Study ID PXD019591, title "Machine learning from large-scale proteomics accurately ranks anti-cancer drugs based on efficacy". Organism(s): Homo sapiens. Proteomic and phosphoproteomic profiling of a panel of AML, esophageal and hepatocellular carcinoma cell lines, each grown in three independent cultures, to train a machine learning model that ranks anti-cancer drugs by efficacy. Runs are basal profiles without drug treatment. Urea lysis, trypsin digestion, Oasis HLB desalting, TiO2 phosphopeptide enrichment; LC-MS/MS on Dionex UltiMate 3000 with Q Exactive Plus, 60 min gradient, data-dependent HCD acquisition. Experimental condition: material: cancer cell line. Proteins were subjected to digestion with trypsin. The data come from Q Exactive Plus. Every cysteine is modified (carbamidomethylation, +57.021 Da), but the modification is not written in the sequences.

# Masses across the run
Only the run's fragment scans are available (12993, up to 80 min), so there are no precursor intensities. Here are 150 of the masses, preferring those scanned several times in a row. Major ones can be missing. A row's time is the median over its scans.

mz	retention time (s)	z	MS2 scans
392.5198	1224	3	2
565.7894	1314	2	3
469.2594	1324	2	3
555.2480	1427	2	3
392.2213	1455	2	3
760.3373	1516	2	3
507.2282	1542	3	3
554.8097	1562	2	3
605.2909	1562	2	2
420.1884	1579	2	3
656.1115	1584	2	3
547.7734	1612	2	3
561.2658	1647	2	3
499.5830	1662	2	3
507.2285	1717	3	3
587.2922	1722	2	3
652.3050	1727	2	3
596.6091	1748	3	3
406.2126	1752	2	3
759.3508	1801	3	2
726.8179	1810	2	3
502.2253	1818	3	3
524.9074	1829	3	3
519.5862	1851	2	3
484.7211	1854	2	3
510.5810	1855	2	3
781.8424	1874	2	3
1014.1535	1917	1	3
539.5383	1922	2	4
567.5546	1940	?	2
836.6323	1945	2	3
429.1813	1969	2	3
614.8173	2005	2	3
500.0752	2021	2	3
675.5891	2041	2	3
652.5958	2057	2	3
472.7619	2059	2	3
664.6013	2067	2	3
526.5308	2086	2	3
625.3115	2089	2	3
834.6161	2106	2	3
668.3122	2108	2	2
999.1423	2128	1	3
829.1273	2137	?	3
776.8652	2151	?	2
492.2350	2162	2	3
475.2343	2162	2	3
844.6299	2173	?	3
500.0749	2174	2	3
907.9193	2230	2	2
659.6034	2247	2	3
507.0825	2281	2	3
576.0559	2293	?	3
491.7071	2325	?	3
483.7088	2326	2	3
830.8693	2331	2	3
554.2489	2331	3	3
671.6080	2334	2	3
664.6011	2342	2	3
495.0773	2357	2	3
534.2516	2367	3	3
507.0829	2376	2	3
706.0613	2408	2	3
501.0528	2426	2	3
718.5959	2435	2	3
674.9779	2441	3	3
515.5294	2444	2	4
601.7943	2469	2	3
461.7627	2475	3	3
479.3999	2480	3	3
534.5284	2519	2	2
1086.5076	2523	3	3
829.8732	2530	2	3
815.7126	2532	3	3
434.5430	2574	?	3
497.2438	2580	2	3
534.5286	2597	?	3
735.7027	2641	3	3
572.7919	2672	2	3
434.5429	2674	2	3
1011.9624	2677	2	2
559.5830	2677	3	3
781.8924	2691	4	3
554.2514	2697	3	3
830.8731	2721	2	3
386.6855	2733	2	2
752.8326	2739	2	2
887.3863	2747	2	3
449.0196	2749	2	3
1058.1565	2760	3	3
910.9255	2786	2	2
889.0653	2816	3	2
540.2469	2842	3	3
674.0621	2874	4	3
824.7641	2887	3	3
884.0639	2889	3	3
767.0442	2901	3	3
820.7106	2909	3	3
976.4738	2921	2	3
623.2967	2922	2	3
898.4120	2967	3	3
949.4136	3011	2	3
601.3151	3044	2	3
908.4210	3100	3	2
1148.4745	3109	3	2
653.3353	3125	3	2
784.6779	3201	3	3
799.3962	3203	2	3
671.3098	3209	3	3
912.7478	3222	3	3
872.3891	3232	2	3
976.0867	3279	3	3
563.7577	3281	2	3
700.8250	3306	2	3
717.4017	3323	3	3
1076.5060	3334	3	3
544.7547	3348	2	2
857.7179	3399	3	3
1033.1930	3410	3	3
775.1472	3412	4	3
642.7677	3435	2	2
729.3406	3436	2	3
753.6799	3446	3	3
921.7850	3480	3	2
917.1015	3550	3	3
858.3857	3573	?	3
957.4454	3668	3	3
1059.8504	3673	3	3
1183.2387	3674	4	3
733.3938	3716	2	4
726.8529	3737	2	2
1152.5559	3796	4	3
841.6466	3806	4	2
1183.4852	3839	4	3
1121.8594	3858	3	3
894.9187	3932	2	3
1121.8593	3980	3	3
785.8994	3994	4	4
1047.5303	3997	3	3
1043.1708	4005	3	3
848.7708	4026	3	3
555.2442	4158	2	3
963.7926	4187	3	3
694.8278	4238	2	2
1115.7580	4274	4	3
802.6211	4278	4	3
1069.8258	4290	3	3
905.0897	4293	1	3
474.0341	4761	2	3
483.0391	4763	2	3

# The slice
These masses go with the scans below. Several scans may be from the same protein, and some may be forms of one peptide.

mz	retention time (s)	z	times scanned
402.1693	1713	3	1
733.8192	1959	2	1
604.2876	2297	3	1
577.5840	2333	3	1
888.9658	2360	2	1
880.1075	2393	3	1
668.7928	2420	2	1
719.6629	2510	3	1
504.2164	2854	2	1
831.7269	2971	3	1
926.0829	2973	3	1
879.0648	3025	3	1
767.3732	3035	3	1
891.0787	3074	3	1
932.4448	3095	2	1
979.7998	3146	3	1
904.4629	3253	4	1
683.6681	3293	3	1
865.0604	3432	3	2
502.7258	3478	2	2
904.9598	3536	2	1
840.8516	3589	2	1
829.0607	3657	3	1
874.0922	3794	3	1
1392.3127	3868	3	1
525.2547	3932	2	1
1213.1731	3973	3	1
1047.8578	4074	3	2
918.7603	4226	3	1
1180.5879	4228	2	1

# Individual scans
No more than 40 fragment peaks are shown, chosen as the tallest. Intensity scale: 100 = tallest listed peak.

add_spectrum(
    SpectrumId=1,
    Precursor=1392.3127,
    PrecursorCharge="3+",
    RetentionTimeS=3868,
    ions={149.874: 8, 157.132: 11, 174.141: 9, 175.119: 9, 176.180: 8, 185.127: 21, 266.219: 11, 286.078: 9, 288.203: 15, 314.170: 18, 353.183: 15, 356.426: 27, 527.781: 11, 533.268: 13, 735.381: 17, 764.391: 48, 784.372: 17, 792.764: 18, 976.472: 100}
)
Labelled peaks: none
Potential peptides: not identified

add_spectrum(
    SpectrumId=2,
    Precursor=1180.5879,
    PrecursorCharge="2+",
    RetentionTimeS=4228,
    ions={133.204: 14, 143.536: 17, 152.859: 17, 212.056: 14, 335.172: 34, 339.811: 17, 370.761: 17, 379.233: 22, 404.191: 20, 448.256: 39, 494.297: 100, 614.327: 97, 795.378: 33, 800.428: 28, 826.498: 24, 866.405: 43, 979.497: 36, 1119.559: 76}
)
Labelled peaks:
- y5, 494.297
- b7, 795.378
- b8, 866.405
- b9, 979.497
- y4-H2O, 379.233
- b11-H3PO4, 1119.559
Potential peptides:
1. NPLFDHAALS(+79.97)APLPAPSSPPALP | 0.35
2. NPLFDHAALSAPLPAPSS(+79.97)PPALP | 0.20

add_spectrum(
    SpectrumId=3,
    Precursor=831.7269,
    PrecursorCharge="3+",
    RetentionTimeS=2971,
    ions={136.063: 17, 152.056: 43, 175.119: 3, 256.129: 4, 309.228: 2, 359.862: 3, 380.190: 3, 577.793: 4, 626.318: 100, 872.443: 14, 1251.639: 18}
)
Labelled peaks:
- y1, 175.119
- y8, 872.443
- y11++, 577.793
- y12, 1251.639
- y12++, 626.318
- internal SPA, 256.129
- internal PPAN, 380.190
Potential peptides:
1. ATPSPPTSPAS(+79.97)PAPPANPLSSESPR | 0.15
2. ATPS(+79.97)PPTSPASPAPPANPLSSESPR | 0.15
3. ATPSPPTS(+79.97)PASPAPPANPLSSESPR | 0.15
4. AT(+79.97)PSPPTSPASPAPPANPLSSESPR | 0.10

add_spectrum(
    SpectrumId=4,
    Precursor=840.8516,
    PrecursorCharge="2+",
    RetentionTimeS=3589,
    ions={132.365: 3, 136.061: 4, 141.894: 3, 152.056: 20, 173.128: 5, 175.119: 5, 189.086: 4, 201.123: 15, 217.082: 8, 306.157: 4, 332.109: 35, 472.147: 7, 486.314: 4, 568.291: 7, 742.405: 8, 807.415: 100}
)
Labelled peaks:
- y1, 175.119
- y2, 306.157
- y4, 568.291
- y7, 807.415
- b2, 217.082
- b3, 332.109
- a2, 189.086
- internal DIY(+79.97), 472.147
Potential peptides:
1. SEDIY(+79.97)ADPAAYVMR | 0.90

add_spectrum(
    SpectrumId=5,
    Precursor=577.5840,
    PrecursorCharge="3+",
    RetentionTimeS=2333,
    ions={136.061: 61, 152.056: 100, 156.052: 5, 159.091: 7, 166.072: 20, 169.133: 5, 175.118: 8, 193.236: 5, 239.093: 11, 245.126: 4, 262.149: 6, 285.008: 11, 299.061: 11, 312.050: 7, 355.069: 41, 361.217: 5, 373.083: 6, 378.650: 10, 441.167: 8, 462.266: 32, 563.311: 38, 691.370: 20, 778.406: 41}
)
Labelled peaks:
- y1, 175.118
- y2, 262.149
- y3, 361.217
- y4, 462.266
- y5, 563.311
- y6, 691.370
- y7, 778.406
- y2-NH3, 245.126
- W immonium, 159.091
Potential peptides:
1. WES(+79.97)QQDVSQTTVSR | 0.98

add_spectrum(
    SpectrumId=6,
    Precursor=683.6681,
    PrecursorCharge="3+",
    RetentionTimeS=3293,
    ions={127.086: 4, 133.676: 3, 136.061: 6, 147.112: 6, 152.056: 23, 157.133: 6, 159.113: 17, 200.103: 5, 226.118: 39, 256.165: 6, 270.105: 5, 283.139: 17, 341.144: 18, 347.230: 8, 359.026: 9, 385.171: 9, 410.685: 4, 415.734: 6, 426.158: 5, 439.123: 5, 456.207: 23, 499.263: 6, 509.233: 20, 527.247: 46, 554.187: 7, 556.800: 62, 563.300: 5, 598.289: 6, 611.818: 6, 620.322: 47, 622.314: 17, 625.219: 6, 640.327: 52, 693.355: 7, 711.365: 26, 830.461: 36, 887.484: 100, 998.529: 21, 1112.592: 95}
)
Labelled peaks:
- y1, 147.112
- y3, 347.230
- y5, 563.300
- y6, 620.322
- y8, 830.461
- y8++, 415.734
- y9, 887.484
- y11, 1112.592
- y11++, 556.800
- b5, 554.187
- b6, 625.219
- y10-H2O++, 499.263
- y12-H2O++, 611.818
- b4-H3PO4, 385.171
- b5-H3PO4, 456.207
- b6-H3PO4, 527.247
- b7-H3PO4, 640.327
- b8-H3PO4, 711.365
- internal AQ, 200.103
- internal QP, 226.118
- internal AAL, 256.165
- internal PQG, 283.139
Potential peptides:
1. S(+79.97)VSEAALAQPQGPLGTDSLK | 0.70
2. SVS(+79.97)EAALAQPQGPLGTDSLK | 0.25

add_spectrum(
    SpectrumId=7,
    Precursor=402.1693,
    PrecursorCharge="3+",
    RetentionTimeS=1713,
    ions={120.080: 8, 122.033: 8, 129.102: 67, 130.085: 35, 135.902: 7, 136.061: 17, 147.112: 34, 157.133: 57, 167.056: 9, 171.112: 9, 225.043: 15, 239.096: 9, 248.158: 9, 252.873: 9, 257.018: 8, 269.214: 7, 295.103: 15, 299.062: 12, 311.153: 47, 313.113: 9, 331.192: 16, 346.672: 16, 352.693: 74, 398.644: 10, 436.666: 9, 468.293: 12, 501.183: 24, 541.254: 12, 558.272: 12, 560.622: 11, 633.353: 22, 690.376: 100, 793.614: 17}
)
Labelled peaks: none
Potential peptides: no confident match

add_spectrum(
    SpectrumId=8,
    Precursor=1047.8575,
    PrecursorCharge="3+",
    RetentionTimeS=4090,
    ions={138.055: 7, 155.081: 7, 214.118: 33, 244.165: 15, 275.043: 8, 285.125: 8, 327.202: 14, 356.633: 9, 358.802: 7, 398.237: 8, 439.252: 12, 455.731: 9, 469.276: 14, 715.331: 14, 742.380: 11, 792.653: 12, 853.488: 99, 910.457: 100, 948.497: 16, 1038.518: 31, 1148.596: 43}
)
Labelled peaks: none
Potential peptides: none found

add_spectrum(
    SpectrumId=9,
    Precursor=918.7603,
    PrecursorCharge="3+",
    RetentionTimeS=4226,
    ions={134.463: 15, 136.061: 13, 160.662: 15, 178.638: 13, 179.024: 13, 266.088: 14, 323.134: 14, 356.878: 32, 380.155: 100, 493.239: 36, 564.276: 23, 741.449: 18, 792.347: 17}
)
Labelled peaks:
- y7, 741.449
- b3, 323.134
- b4, 380.155
- b5, 493.239
- b6, 564.276
Potential peptides:
1. (-17.03)-QNPGLAYGNPYSGIQESSS(+79.97)PSPLSIK | 0.35
2. (-17.03)-QNPGLAYGNPYSGIQESS(+79.97)SPSPLSIK | 0.05
3. (-17.03)-QNPGLAYGNPYSGIQES(+79.97)SSPSPLSIK | 0.05

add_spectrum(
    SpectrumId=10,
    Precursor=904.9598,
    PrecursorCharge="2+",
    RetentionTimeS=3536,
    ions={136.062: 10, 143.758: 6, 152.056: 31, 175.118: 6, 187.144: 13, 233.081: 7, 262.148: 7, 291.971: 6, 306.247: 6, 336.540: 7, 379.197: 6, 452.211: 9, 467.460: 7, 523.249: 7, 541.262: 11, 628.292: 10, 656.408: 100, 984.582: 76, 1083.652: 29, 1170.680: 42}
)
Labelled peaks:
- y1, 175.118
- y2, 262.148
- y6, 656.408
- y9, 984.582
- y10, 1083.652
- y11, 1170.680
- b6-H3PO4, 541.262
- b7-H3PO4, 628.292
- a2, 187.144
Potential peptides:
1. TLS(+79.97)ADASVNTLPVVVSR | 0.45
2. T(+79.97)LSADASVNTLPVVVSR | 0.45

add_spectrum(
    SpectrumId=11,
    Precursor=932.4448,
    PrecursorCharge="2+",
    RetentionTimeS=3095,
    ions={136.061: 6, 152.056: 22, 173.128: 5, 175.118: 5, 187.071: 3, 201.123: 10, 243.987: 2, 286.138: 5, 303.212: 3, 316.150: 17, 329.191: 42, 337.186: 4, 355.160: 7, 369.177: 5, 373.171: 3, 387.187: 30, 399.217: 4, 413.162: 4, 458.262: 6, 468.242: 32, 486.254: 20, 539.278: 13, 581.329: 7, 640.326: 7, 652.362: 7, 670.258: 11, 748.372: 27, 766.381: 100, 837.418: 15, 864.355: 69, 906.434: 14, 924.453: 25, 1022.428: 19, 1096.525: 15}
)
Labelled peaks:
- y1, 175.118
- y3, 329.191
- y6, 670.258
- y8, 864.355
- y10, 1022.428
- b2, 201.123
- b3, 316.150
- b4, 387.187
- b5, 486.254
- y8-H3PO4, 766.381
- y9-H3PO4, 837.418
- y10-H3PO4, 924.453
- y12-H3PO4, 1096.525
- b4-H2O, 369.177
- b5-H2O, 468.242
- b6-H2O, 581.329
- b7-H2O, 652.362
- a2, 173.128
- a5, 458.262
- internal DA, 187.071
- internal DAV, 286.138
Potential peptides:
1. SIDAVIATASAPPSSS(+79.97)PGR | 0.80
2. SIDAVIATASAPPS(+79.97)SSPGR | 0.15

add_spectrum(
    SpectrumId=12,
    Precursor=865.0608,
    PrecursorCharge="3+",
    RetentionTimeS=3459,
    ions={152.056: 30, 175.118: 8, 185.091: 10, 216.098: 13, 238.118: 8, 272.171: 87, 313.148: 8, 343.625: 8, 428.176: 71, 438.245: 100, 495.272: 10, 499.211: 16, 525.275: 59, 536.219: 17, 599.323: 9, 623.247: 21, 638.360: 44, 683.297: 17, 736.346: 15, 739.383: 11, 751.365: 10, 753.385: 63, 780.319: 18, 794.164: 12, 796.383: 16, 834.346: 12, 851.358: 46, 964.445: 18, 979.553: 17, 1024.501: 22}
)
Labelled peaks:
- y1, 175.118
- y2, 272.171
- y4, 536.219
- y5, 623.247
- y6, 736.346
- y7, 851.358
- y8, 964.445
- b8, 834.346
- y4-H3PO4, 438.245
- y5-H3PO4, 525.275
- y6-H3PO4, 638.360
- y7-H3PO4, 753.385
- y9-H3PO4, 979.553
- y14-H3PO4++, 739.383
- b5-H2O, 499.211
- internal PS, 185.091
- internal TN, 216.098
- internal PSQ, 313.148
- internal PSQD, 428.176
Potential peptides:
1. EATNTTSEPSAPSQDLLDLSPS(+79.97)PR | 0.90

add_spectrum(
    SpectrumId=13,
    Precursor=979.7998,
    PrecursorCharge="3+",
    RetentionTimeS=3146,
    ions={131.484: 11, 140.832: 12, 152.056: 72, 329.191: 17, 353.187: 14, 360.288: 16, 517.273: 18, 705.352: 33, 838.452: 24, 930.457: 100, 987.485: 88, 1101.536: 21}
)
Labelled peaks:
- y3, 329.191
- y5, 517.273
- y7, 705.352
- y7++, 353.187
- y9, 930.457
- y10, 987.485
Potential peptides:
1. LAEAPS(+79.97)PAPTPSPTPVEDLGPQTSTSPGR | 0.20
2. LAEAPSPAPTPS(+79.97)PTPVEDLGPQTSTSPGR | 0.20
3. LAEAPSPAPTPSPT(+79.97)PVEDLGPQTSTSPGR | 0.15
4. LAEAPSPAPT(+79.97)PSPTPVEDLGPQTSTSPGR | 0.10

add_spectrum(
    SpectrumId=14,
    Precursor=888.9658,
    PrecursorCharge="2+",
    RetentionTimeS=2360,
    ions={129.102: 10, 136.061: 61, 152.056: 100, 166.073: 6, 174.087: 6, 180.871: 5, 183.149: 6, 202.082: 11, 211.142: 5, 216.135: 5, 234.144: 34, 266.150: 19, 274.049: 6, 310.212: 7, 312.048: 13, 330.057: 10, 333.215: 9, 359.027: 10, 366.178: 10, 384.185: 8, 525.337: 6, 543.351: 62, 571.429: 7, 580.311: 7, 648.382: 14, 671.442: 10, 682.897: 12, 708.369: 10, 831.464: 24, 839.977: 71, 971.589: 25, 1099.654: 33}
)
Labelled peaks:
- y2, 234.144
- y3, 333.215
- y5, 543.351
- y6, 671.442
- y9, 971.589
- y10, 1099.654
- y12++, 648.382
- b2, 202.082
- y1-H2O, 129.102
- y2-H2O, 216.135
- y5-H2O, 525.337
- y13-H3PO4++, 682.897
- b4-H3PO4, 384.185
- b6-H3PO4, 580.311
- b7-H3PO4, 708.369
- a2, 174.087
- prec-H3PO4++, 839.977
- internal PL-CO, 183.149
- internal PL, 211.142
- internal PLV, 310.212
Potential peptides:
1. NSLS(+79.97)PVQATQKPLVSK | 0.99

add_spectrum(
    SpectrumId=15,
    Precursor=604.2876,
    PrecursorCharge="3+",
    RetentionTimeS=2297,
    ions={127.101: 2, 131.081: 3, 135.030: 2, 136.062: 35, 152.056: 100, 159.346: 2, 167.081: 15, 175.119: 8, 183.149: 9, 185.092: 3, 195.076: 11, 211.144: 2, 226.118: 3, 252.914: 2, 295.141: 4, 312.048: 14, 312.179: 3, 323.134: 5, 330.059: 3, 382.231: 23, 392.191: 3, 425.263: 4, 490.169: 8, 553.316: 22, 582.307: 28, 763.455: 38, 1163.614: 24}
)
Labelled peaks: none
Potential peptides: not identified

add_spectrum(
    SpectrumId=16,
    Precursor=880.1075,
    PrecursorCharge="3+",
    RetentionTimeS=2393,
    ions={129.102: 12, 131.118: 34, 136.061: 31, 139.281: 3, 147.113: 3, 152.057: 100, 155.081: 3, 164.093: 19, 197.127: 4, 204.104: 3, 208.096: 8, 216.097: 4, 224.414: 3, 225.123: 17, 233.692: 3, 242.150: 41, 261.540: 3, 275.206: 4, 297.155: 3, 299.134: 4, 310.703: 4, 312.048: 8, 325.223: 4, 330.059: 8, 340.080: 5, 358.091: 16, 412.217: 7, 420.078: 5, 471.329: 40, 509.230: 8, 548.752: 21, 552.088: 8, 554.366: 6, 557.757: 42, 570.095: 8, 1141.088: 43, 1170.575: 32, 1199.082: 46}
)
Labelled peaks:
- y1, 147.113
- y2, 275.206
- y4, 471.329
- y11, 1170.575
- y24++, 1199.082
- b2, 242.150
- y1-H2O, 129.102
- y5-H3PO4, 554.366
- b2-NH3, 225.123
- internal PGGS, 299.134
- internal PVK, 325.223
- internal PGGSL, 412.217
Potential peptides:
1. LQPGGSLNANTSNTIASTSATT(+79.97)PVKK | 0.50

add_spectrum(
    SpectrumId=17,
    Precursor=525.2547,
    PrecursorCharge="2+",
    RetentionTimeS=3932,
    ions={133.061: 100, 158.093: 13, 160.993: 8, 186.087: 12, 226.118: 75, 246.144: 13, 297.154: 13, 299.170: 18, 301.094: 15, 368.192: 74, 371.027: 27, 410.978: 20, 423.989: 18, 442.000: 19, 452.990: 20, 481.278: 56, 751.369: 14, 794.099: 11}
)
Labelled peaks:
- y1, 133.061
- y2, 246.144
- b2, 186.087
- b3, 299.170
- b4-H3PO4, 368.192
- b5-H3PO4, 481.278
- a2, 158.093
- internal PQ, 226.118
Potential peptides:
1. NAIS(+79.97)LPQLN | 0.99

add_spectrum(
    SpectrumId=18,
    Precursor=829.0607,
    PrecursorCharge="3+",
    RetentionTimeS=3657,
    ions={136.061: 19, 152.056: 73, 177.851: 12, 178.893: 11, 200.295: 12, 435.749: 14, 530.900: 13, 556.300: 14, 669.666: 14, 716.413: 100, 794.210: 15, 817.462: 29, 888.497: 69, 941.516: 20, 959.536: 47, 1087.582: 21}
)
Labelled peaks:
- y6, 716.413
- y7, 817.462
- y8, 888.497
- y9, 959.536
- y8-H2O++, 435.749
- y9-H2O, 941.516
Potential peptides:
1. VYSPS(+79.97)PSSESPSLGAAATPIIMSR | 0.15
2. VYSPSPSSES(+79.97)PSLGAAATPIIMSR | 0.15
3. VYS(+79.97)PSPSSESPSLGAAATPIIMSR | 0.10
4. VY(+79.97)SPSPSSESPSLGAAATPIIMSR | 0.05

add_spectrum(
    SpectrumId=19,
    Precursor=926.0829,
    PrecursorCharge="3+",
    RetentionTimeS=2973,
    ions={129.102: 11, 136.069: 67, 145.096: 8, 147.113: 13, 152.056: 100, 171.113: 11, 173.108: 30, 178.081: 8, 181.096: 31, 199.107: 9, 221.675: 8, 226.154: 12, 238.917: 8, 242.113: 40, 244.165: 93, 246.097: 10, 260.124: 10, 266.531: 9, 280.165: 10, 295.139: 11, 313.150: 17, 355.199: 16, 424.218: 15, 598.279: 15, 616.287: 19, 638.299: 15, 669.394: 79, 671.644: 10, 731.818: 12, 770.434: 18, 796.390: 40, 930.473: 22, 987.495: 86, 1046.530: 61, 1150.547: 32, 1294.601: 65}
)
Labelled peaks:
- y1, 147.113
- y2, 244.165
- y6, 669.394
- y7, 770.434
- y8, 930.473
- y9, 987.495
- y10, 1150.547
- y12, 1294.601
- y15++, 796.390
- b3, 260.124
- y1-H2O, 129.102
- y2-H2O, 226.154
- b3-H2O, 242.113
- b4-H2O, 355.199
- b7-H3PO4, 616.287
- a2, 145.096
- internal TP-CO, 171.113
- internal TP-H2O, 181.096
- internal TP, 199.107
- internal PQS-H2O, 295.139
- internal PQS, 313.150
Potential peptides:
1. TASISSS(+79.97)PSEGTPTVGSYGCTPQSLPK | 0.55
2. TASISS(+79.97)SPSEGTPTVGSYGCTPQSLPK | 0.10
3. TASISSSPSEGT(+79.97)PTVGSYGCTPQSLPK | 0.10
4. TASISSSPS(+79.97)EGTPTVGSYGCTPQSLPK | 0.05

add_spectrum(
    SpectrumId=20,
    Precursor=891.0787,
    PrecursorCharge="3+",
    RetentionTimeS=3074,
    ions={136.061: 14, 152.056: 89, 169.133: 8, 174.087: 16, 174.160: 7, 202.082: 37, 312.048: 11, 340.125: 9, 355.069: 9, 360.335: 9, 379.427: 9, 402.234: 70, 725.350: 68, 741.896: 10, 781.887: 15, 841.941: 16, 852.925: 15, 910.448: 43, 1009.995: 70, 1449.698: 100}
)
Labelled peaks:
- y4, 402.234
- y13, 1449.698
- y13++, 725.350
- y14++, 781.887
- y16++, 852.925
- y17++, 910.448
- b2, 202.082
- a2, 174.087
Potential peptides:
1. NSSS(+79.97)PVSLDAALPESSNVYRDPSAK | 0.65
2. NSS(+79.97)SPVSLDAALPESSNVYRDPSAK | 0.15
3. NSSSPVS(+79.97)LDAALPESSNVYRDPSAK | 0.05

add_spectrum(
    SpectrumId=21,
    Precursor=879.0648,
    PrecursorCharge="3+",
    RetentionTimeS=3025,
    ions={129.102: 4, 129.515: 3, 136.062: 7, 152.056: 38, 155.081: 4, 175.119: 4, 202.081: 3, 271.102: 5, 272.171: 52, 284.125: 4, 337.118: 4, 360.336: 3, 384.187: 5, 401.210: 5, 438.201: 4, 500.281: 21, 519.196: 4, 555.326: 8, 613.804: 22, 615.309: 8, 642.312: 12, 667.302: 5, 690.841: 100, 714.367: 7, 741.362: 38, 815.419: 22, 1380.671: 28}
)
Labelled peaks:
- y1, 175.119
- y2, 272.171
- y3, 401.210
- y4, 500.281
- y5, 615.309
- y6, 714.367
- y7, 815.419
- y11++, 613.804
- y12++, 642.312
- y13, 1380.671
- y13++, 690.841
- y14++, 741.362
- b2, 202.081
- b3-H3PO4, 271.102
- b4-H3PO4, 384.187
- internal PG, 155.081
- internal PGE, 284.125
Potential peptides:
1. SNS(+79.97)IDGSNVTVTPGPGEQTVDVEPR | 0.40
2. SNSIDGS(+79.97)NVTVTPGPGEQTVDVEPR | 0.35
3. SNSIDGSNVT(+79.97)VTPGPGEQTVDVEPR | 0.15

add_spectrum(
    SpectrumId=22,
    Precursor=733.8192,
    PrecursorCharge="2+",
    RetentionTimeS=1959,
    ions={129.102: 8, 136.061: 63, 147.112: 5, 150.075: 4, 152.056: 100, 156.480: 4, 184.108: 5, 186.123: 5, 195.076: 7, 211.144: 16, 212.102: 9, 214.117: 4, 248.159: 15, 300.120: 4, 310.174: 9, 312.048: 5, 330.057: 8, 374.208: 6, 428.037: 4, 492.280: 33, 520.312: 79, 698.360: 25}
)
Labelled peaks:
- y1, 147.112
- y2, 248.159
- y4, 492.280
- b2, 212.102
- y1-H2O, 129.102
- y6-H3PO4, 698.360
- b2-NH3, 195.076
- a2, 184.108
- internal PSD, 300.120
Potential peptides:
1. NPSDSAVHS(+79.97)PFTK | 0.85

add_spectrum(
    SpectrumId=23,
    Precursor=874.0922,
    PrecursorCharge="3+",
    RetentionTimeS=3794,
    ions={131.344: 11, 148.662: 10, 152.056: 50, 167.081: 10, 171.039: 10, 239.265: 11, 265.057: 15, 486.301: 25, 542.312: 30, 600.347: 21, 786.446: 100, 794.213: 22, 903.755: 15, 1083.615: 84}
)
Labelled peaks:
- y4, 486.301
- y5, 600.347
- y7, 786.446
- y10, 1083.615
- y10++, 542.312
- b2, 265.057
- b2-H3PO4, 167.081
Potential peptides:
1. S(+79.97)PFSAVGESNLPSPSPTVSVNPLTR | 0.55

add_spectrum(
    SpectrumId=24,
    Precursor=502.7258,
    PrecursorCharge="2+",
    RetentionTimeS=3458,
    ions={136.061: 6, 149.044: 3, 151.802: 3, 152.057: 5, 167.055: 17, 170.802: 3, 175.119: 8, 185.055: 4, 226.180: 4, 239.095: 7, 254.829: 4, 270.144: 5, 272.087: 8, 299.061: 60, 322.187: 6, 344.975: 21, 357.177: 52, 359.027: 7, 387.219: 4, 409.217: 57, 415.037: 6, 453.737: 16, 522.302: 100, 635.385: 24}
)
Labelled peaks:
- y1, 175.119
- y2, 322.187
- y3, 409.217
- y4, 522.302
- y5, 635.385
- b2-H3PO4, 185.055
- b3-H3PO4, 272.087
- prec-H3PO4++, 453.737
Potential peptides:
1. S(+79.97)DSLLSFR | 0.85
2. SDS(+79.97)LLSFR | 0.10

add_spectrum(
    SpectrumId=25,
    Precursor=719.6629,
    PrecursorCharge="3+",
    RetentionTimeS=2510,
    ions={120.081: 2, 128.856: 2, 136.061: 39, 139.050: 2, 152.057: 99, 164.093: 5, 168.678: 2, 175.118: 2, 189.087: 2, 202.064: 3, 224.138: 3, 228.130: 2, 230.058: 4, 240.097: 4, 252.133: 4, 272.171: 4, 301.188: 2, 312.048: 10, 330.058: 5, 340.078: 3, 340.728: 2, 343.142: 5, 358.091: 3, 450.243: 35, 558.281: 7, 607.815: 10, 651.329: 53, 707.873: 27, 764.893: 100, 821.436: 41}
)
Labelled peaks:
- y1, 175.118
- y2, 272.171
- y9++, 450.243
- y11++, 558.281
- y12++, 607.815
- y13++, 651.329
- y14++, 707.873
- y15++, 764.893
- y16++, 821.436
- b2, 189.087
Potential peptides:
1. STS(+79.97)CINLSVTDAGGSAQRPR | 0.80
2. S(+79.97)TSCINLSVTDAGGSAQRPR | 0.10
3. ST(+79.97)SCINLSVTDAGGSAQRPR | 0.05

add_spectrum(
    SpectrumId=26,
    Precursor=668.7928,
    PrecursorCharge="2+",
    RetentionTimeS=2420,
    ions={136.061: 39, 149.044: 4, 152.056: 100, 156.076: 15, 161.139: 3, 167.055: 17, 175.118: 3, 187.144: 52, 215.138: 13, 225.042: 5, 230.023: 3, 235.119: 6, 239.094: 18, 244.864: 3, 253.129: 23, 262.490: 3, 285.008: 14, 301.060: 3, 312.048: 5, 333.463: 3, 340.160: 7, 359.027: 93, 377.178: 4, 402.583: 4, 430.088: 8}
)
Labelled peaks:
- y1, 156.076
- y2, 253.129
- y3, 340.160
- b2, 215.138
- y2-H2O, 235.119
- a2, 187.144
Potential peptides:
1. TLSAS(+79.97)TQDLSPH | 0.35
2. TLS(+79.97)ASTQDLSPH | 0.30
3. TLSAST(+79.97)QDLSPH | 0.15
4. TLSASTQDLS(+79.97)PH | 0.10

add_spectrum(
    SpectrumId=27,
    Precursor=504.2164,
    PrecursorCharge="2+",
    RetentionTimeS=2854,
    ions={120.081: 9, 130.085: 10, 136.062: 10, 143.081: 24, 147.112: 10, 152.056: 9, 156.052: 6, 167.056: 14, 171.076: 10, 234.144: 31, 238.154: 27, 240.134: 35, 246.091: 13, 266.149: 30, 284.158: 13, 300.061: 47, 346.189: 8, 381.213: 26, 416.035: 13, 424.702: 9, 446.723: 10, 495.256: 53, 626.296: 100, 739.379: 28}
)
Labelled peaks:
- y1, 147.112
- y2, 234.144
- y3, 381.213
- y4, 495.256
- y5, 626.296
- y6, 739.379
- y1-NH3, 130.085
- b2-H3PO4, 171.076
- b3-H3PO4, 284.158
- internal MN, 246.091
- F immonium, 120.081
Potential peptides:
1. S(+79.97)TLMNFSK | 0.75
2. ST(+79.97)LMNFSK | 0.20

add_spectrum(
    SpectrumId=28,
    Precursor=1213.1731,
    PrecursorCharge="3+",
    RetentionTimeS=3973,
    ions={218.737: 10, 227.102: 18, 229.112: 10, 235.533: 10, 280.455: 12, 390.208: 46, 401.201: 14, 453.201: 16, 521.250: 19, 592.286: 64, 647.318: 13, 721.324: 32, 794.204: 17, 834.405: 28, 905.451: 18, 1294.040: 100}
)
Labelled peaks:
- y3, 390.208
- y4, 521.250
- y5, 592.286
- y6, 721.324
- y7, 834.405
- y8, 905.451
- internal PE, 227.102
- internal TDAL, 401.201
Potential peptides:
1. VTDALPEPEPPGAMAAS(+79.97)EDEEEEEEALEAMQSR | 0.30
2. VT(+79.97)DALPEPEPPGAMAASEDEEEEEEALEAMQSR | 0.25

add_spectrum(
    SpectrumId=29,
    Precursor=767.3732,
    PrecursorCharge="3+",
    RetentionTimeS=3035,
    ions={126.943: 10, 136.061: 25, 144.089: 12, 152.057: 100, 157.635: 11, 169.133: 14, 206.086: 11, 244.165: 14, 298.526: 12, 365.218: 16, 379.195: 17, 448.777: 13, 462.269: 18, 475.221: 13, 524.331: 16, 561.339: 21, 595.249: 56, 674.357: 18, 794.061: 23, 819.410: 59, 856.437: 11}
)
Labelled peaks:
- y2, 244.165
- y3++, 206.086
- y5, 595.249
- y9++, 475.221
- b4, 365.218
- b5, 462.269
- b6, 561.339
- a2, 169.133
- internal PPPS, 379.195
Potential peptides:
1. VPPAPVPCPPPSPGPSAVPSS(+79.97)PK at M+1 | 0.70
2. VPPAPVPCPPPSPGPSAVPS(+79.97)SPK at M+1 | 0.10

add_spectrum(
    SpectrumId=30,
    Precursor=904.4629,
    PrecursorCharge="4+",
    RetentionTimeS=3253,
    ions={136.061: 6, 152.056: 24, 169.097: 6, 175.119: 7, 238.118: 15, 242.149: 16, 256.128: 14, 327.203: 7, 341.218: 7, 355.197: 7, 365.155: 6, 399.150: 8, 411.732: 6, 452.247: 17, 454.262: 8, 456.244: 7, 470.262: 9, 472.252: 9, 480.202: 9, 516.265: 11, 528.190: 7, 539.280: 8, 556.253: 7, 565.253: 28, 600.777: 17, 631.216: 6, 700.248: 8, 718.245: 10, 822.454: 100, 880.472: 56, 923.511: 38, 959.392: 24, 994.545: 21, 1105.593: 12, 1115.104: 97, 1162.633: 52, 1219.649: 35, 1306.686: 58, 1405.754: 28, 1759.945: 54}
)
Labelled peaks:
- y1, 175.119
- y7, 822.454
- y7++, 411.732
- y8, 923.511
- y9, 994.545
- y11, 1162.633
- y12, 1219.649
- y13, 1306.686
- y14, 1405.754
- y18, 1759.945
- y18++, 880.472
- y23++, 1115.104
- b6, 631.216
- b7, 718.245
- b9, 959.392
- b9++, 480.202
- b11++, 565.253
- b12++, 600.777
- b4-H3PO4, 365.155
- b7-H2O, 700.248
- b11-H3PO4++, 516.265
- b11-H2O++, 556.253
- internal PA, 169.097
- internal PAS-H2O, 238.118
- internal LQ, 242.149
- internal PAS, 256.128
- internal LGAV, 341.218
- internal AVSP, 355.197
- internal PTGVV, 454.262
- internal PGTLT, 470.262
- internal PAATPT, 539.280
Potential peptides:
1. AHSS(+79.97)PASLQLGAVSPGTLTPTGVVSGPAATPTAQHLR | 0.65
2. AHS(+79.97)SPASLQLGAVSPGTLTPTGVVSGPAATPTAQHLR | 0.20

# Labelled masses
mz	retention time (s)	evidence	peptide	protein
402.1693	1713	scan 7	unknown	-
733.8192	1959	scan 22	NPSDSAVHS(+79.97)PFTK	UBAP2L
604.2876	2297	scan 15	unknown	-
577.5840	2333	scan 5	WES(+79.97)QQDVSQTTVSR	KIF13B
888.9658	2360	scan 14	NSLS(+79.97)PVQATQKPLVSK	LAD1
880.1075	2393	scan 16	LQPGGSLNANTSNTIASTSATT(+79.97)PVKK (only a guess)	SCEL, if the peptide is right
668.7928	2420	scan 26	TLSAS(+79.97)TQDLSPH (site uncertain)	KLC3
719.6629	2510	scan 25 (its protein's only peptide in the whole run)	STS(+79.97)CINLSVTDAGGSAQRPR (site uncertain)	SPIRE2 (rests on one peptide)
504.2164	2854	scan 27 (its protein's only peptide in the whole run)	S(+79.97)TLMNFSK (site uncertain)	STON2 (rests on one peptide)
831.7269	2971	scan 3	ATPSPPTSPAS(+79.97)PAPPANPLSSESPR (only a guess)	PLEKHA6, if the peptide is right
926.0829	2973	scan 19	TASISSS(+79.97)PSEGTPTVGSYGCTPQSLPK (uncertain)	LARP1, if the peptide is right
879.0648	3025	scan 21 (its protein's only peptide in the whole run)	SNS(+79.97)IDGSNVTVTPGPGEQTVDVEPR (site uncertain)	TRERF1 (rests on one peptide)
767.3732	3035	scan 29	VPPAPVPCPPPSPGPSAVPSS(+79.97)PK at M+1 (site uncertain)	BAG3
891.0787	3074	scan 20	NSSS(+79.97)PVSLDAALPESSNVYRDPSAK (site uncertain)	USP54
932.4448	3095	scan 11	SIDAVIATASAPPSSS(+79.97)PGR (site uncertain)	ASH1L
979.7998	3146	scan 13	LAEAPS(+79.97)PAPTPSPTPVEDLGPQTSTSPGR (only a guess)	SCRIB, if the peptide is right
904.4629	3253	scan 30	AHSS(+79.97)PASLQLGAVSPGTLTPTGVVSGPAATPTAQHLR (site uncertain)	YAP1
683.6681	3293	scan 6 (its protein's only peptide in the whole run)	S(+79.97)VSEAALAQPQGPLGTDSLK (site uncertain)	LIPE (rests on one peptide)
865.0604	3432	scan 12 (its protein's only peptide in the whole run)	EATNTTSEPSAPSQDLLDLSPS(+79.97)PR	TOM1L1 (rests on one peptide)
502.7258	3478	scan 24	S(+79.97)DSLLSFR (site uncertain)	CDC42EP1
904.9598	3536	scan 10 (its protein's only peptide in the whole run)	TLS(+79.97)ADASVNTLPVVVSR (site uncertain)	LARP4B (rests on one peptide)
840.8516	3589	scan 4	SEDIY(+79.97)ADPAAYVMR	PLEKHA6
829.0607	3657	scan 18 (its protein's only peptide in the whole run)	VYSPS(+79.97)PSSESPSLGAAATPIIMSR (only a guess)	RAP1GAP2, if the peptide is right (rests on one peptide)
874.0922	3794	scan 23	S(+79.97)PFSAVGESNLPSPSPTVSVNPLTR (uncertain)	ASH1L, if the peptide is right
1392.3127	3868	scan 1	unknown	-
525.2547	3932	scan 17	NAIS(+79.97)LPQLN	CDC42EP1
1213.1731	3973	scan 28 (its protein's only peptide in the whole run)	VTDALPEPEPPGAMAAS(+79.97)EDEEEEEEALEAMQSR (only a guess)	CHMP3, if the peptide is right (rests on one peptide)
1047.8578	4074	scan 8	unknown	-
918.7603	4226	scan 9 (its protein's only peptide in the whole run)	(-17.03)-QNPGLAYGNPYSGIQESSS(+79.97)PSPLSIK (only a guess)	CALCOCO2, if the peptide is right (rests on one peptide)
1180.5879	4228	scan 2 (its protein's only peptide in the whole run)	NPLFDHAALS(+79.97)APLPAPSSPPALP (only a guess)	NPDC1, if the peptide is right (rests on one peptide)

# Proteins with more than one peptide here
- Scans 17 and 24: 2 peptides of Cdc42 effector protein 1 (CDC42EP1, Q00587). These scans cover residues 118-126 and 190-197 of its 391 residues.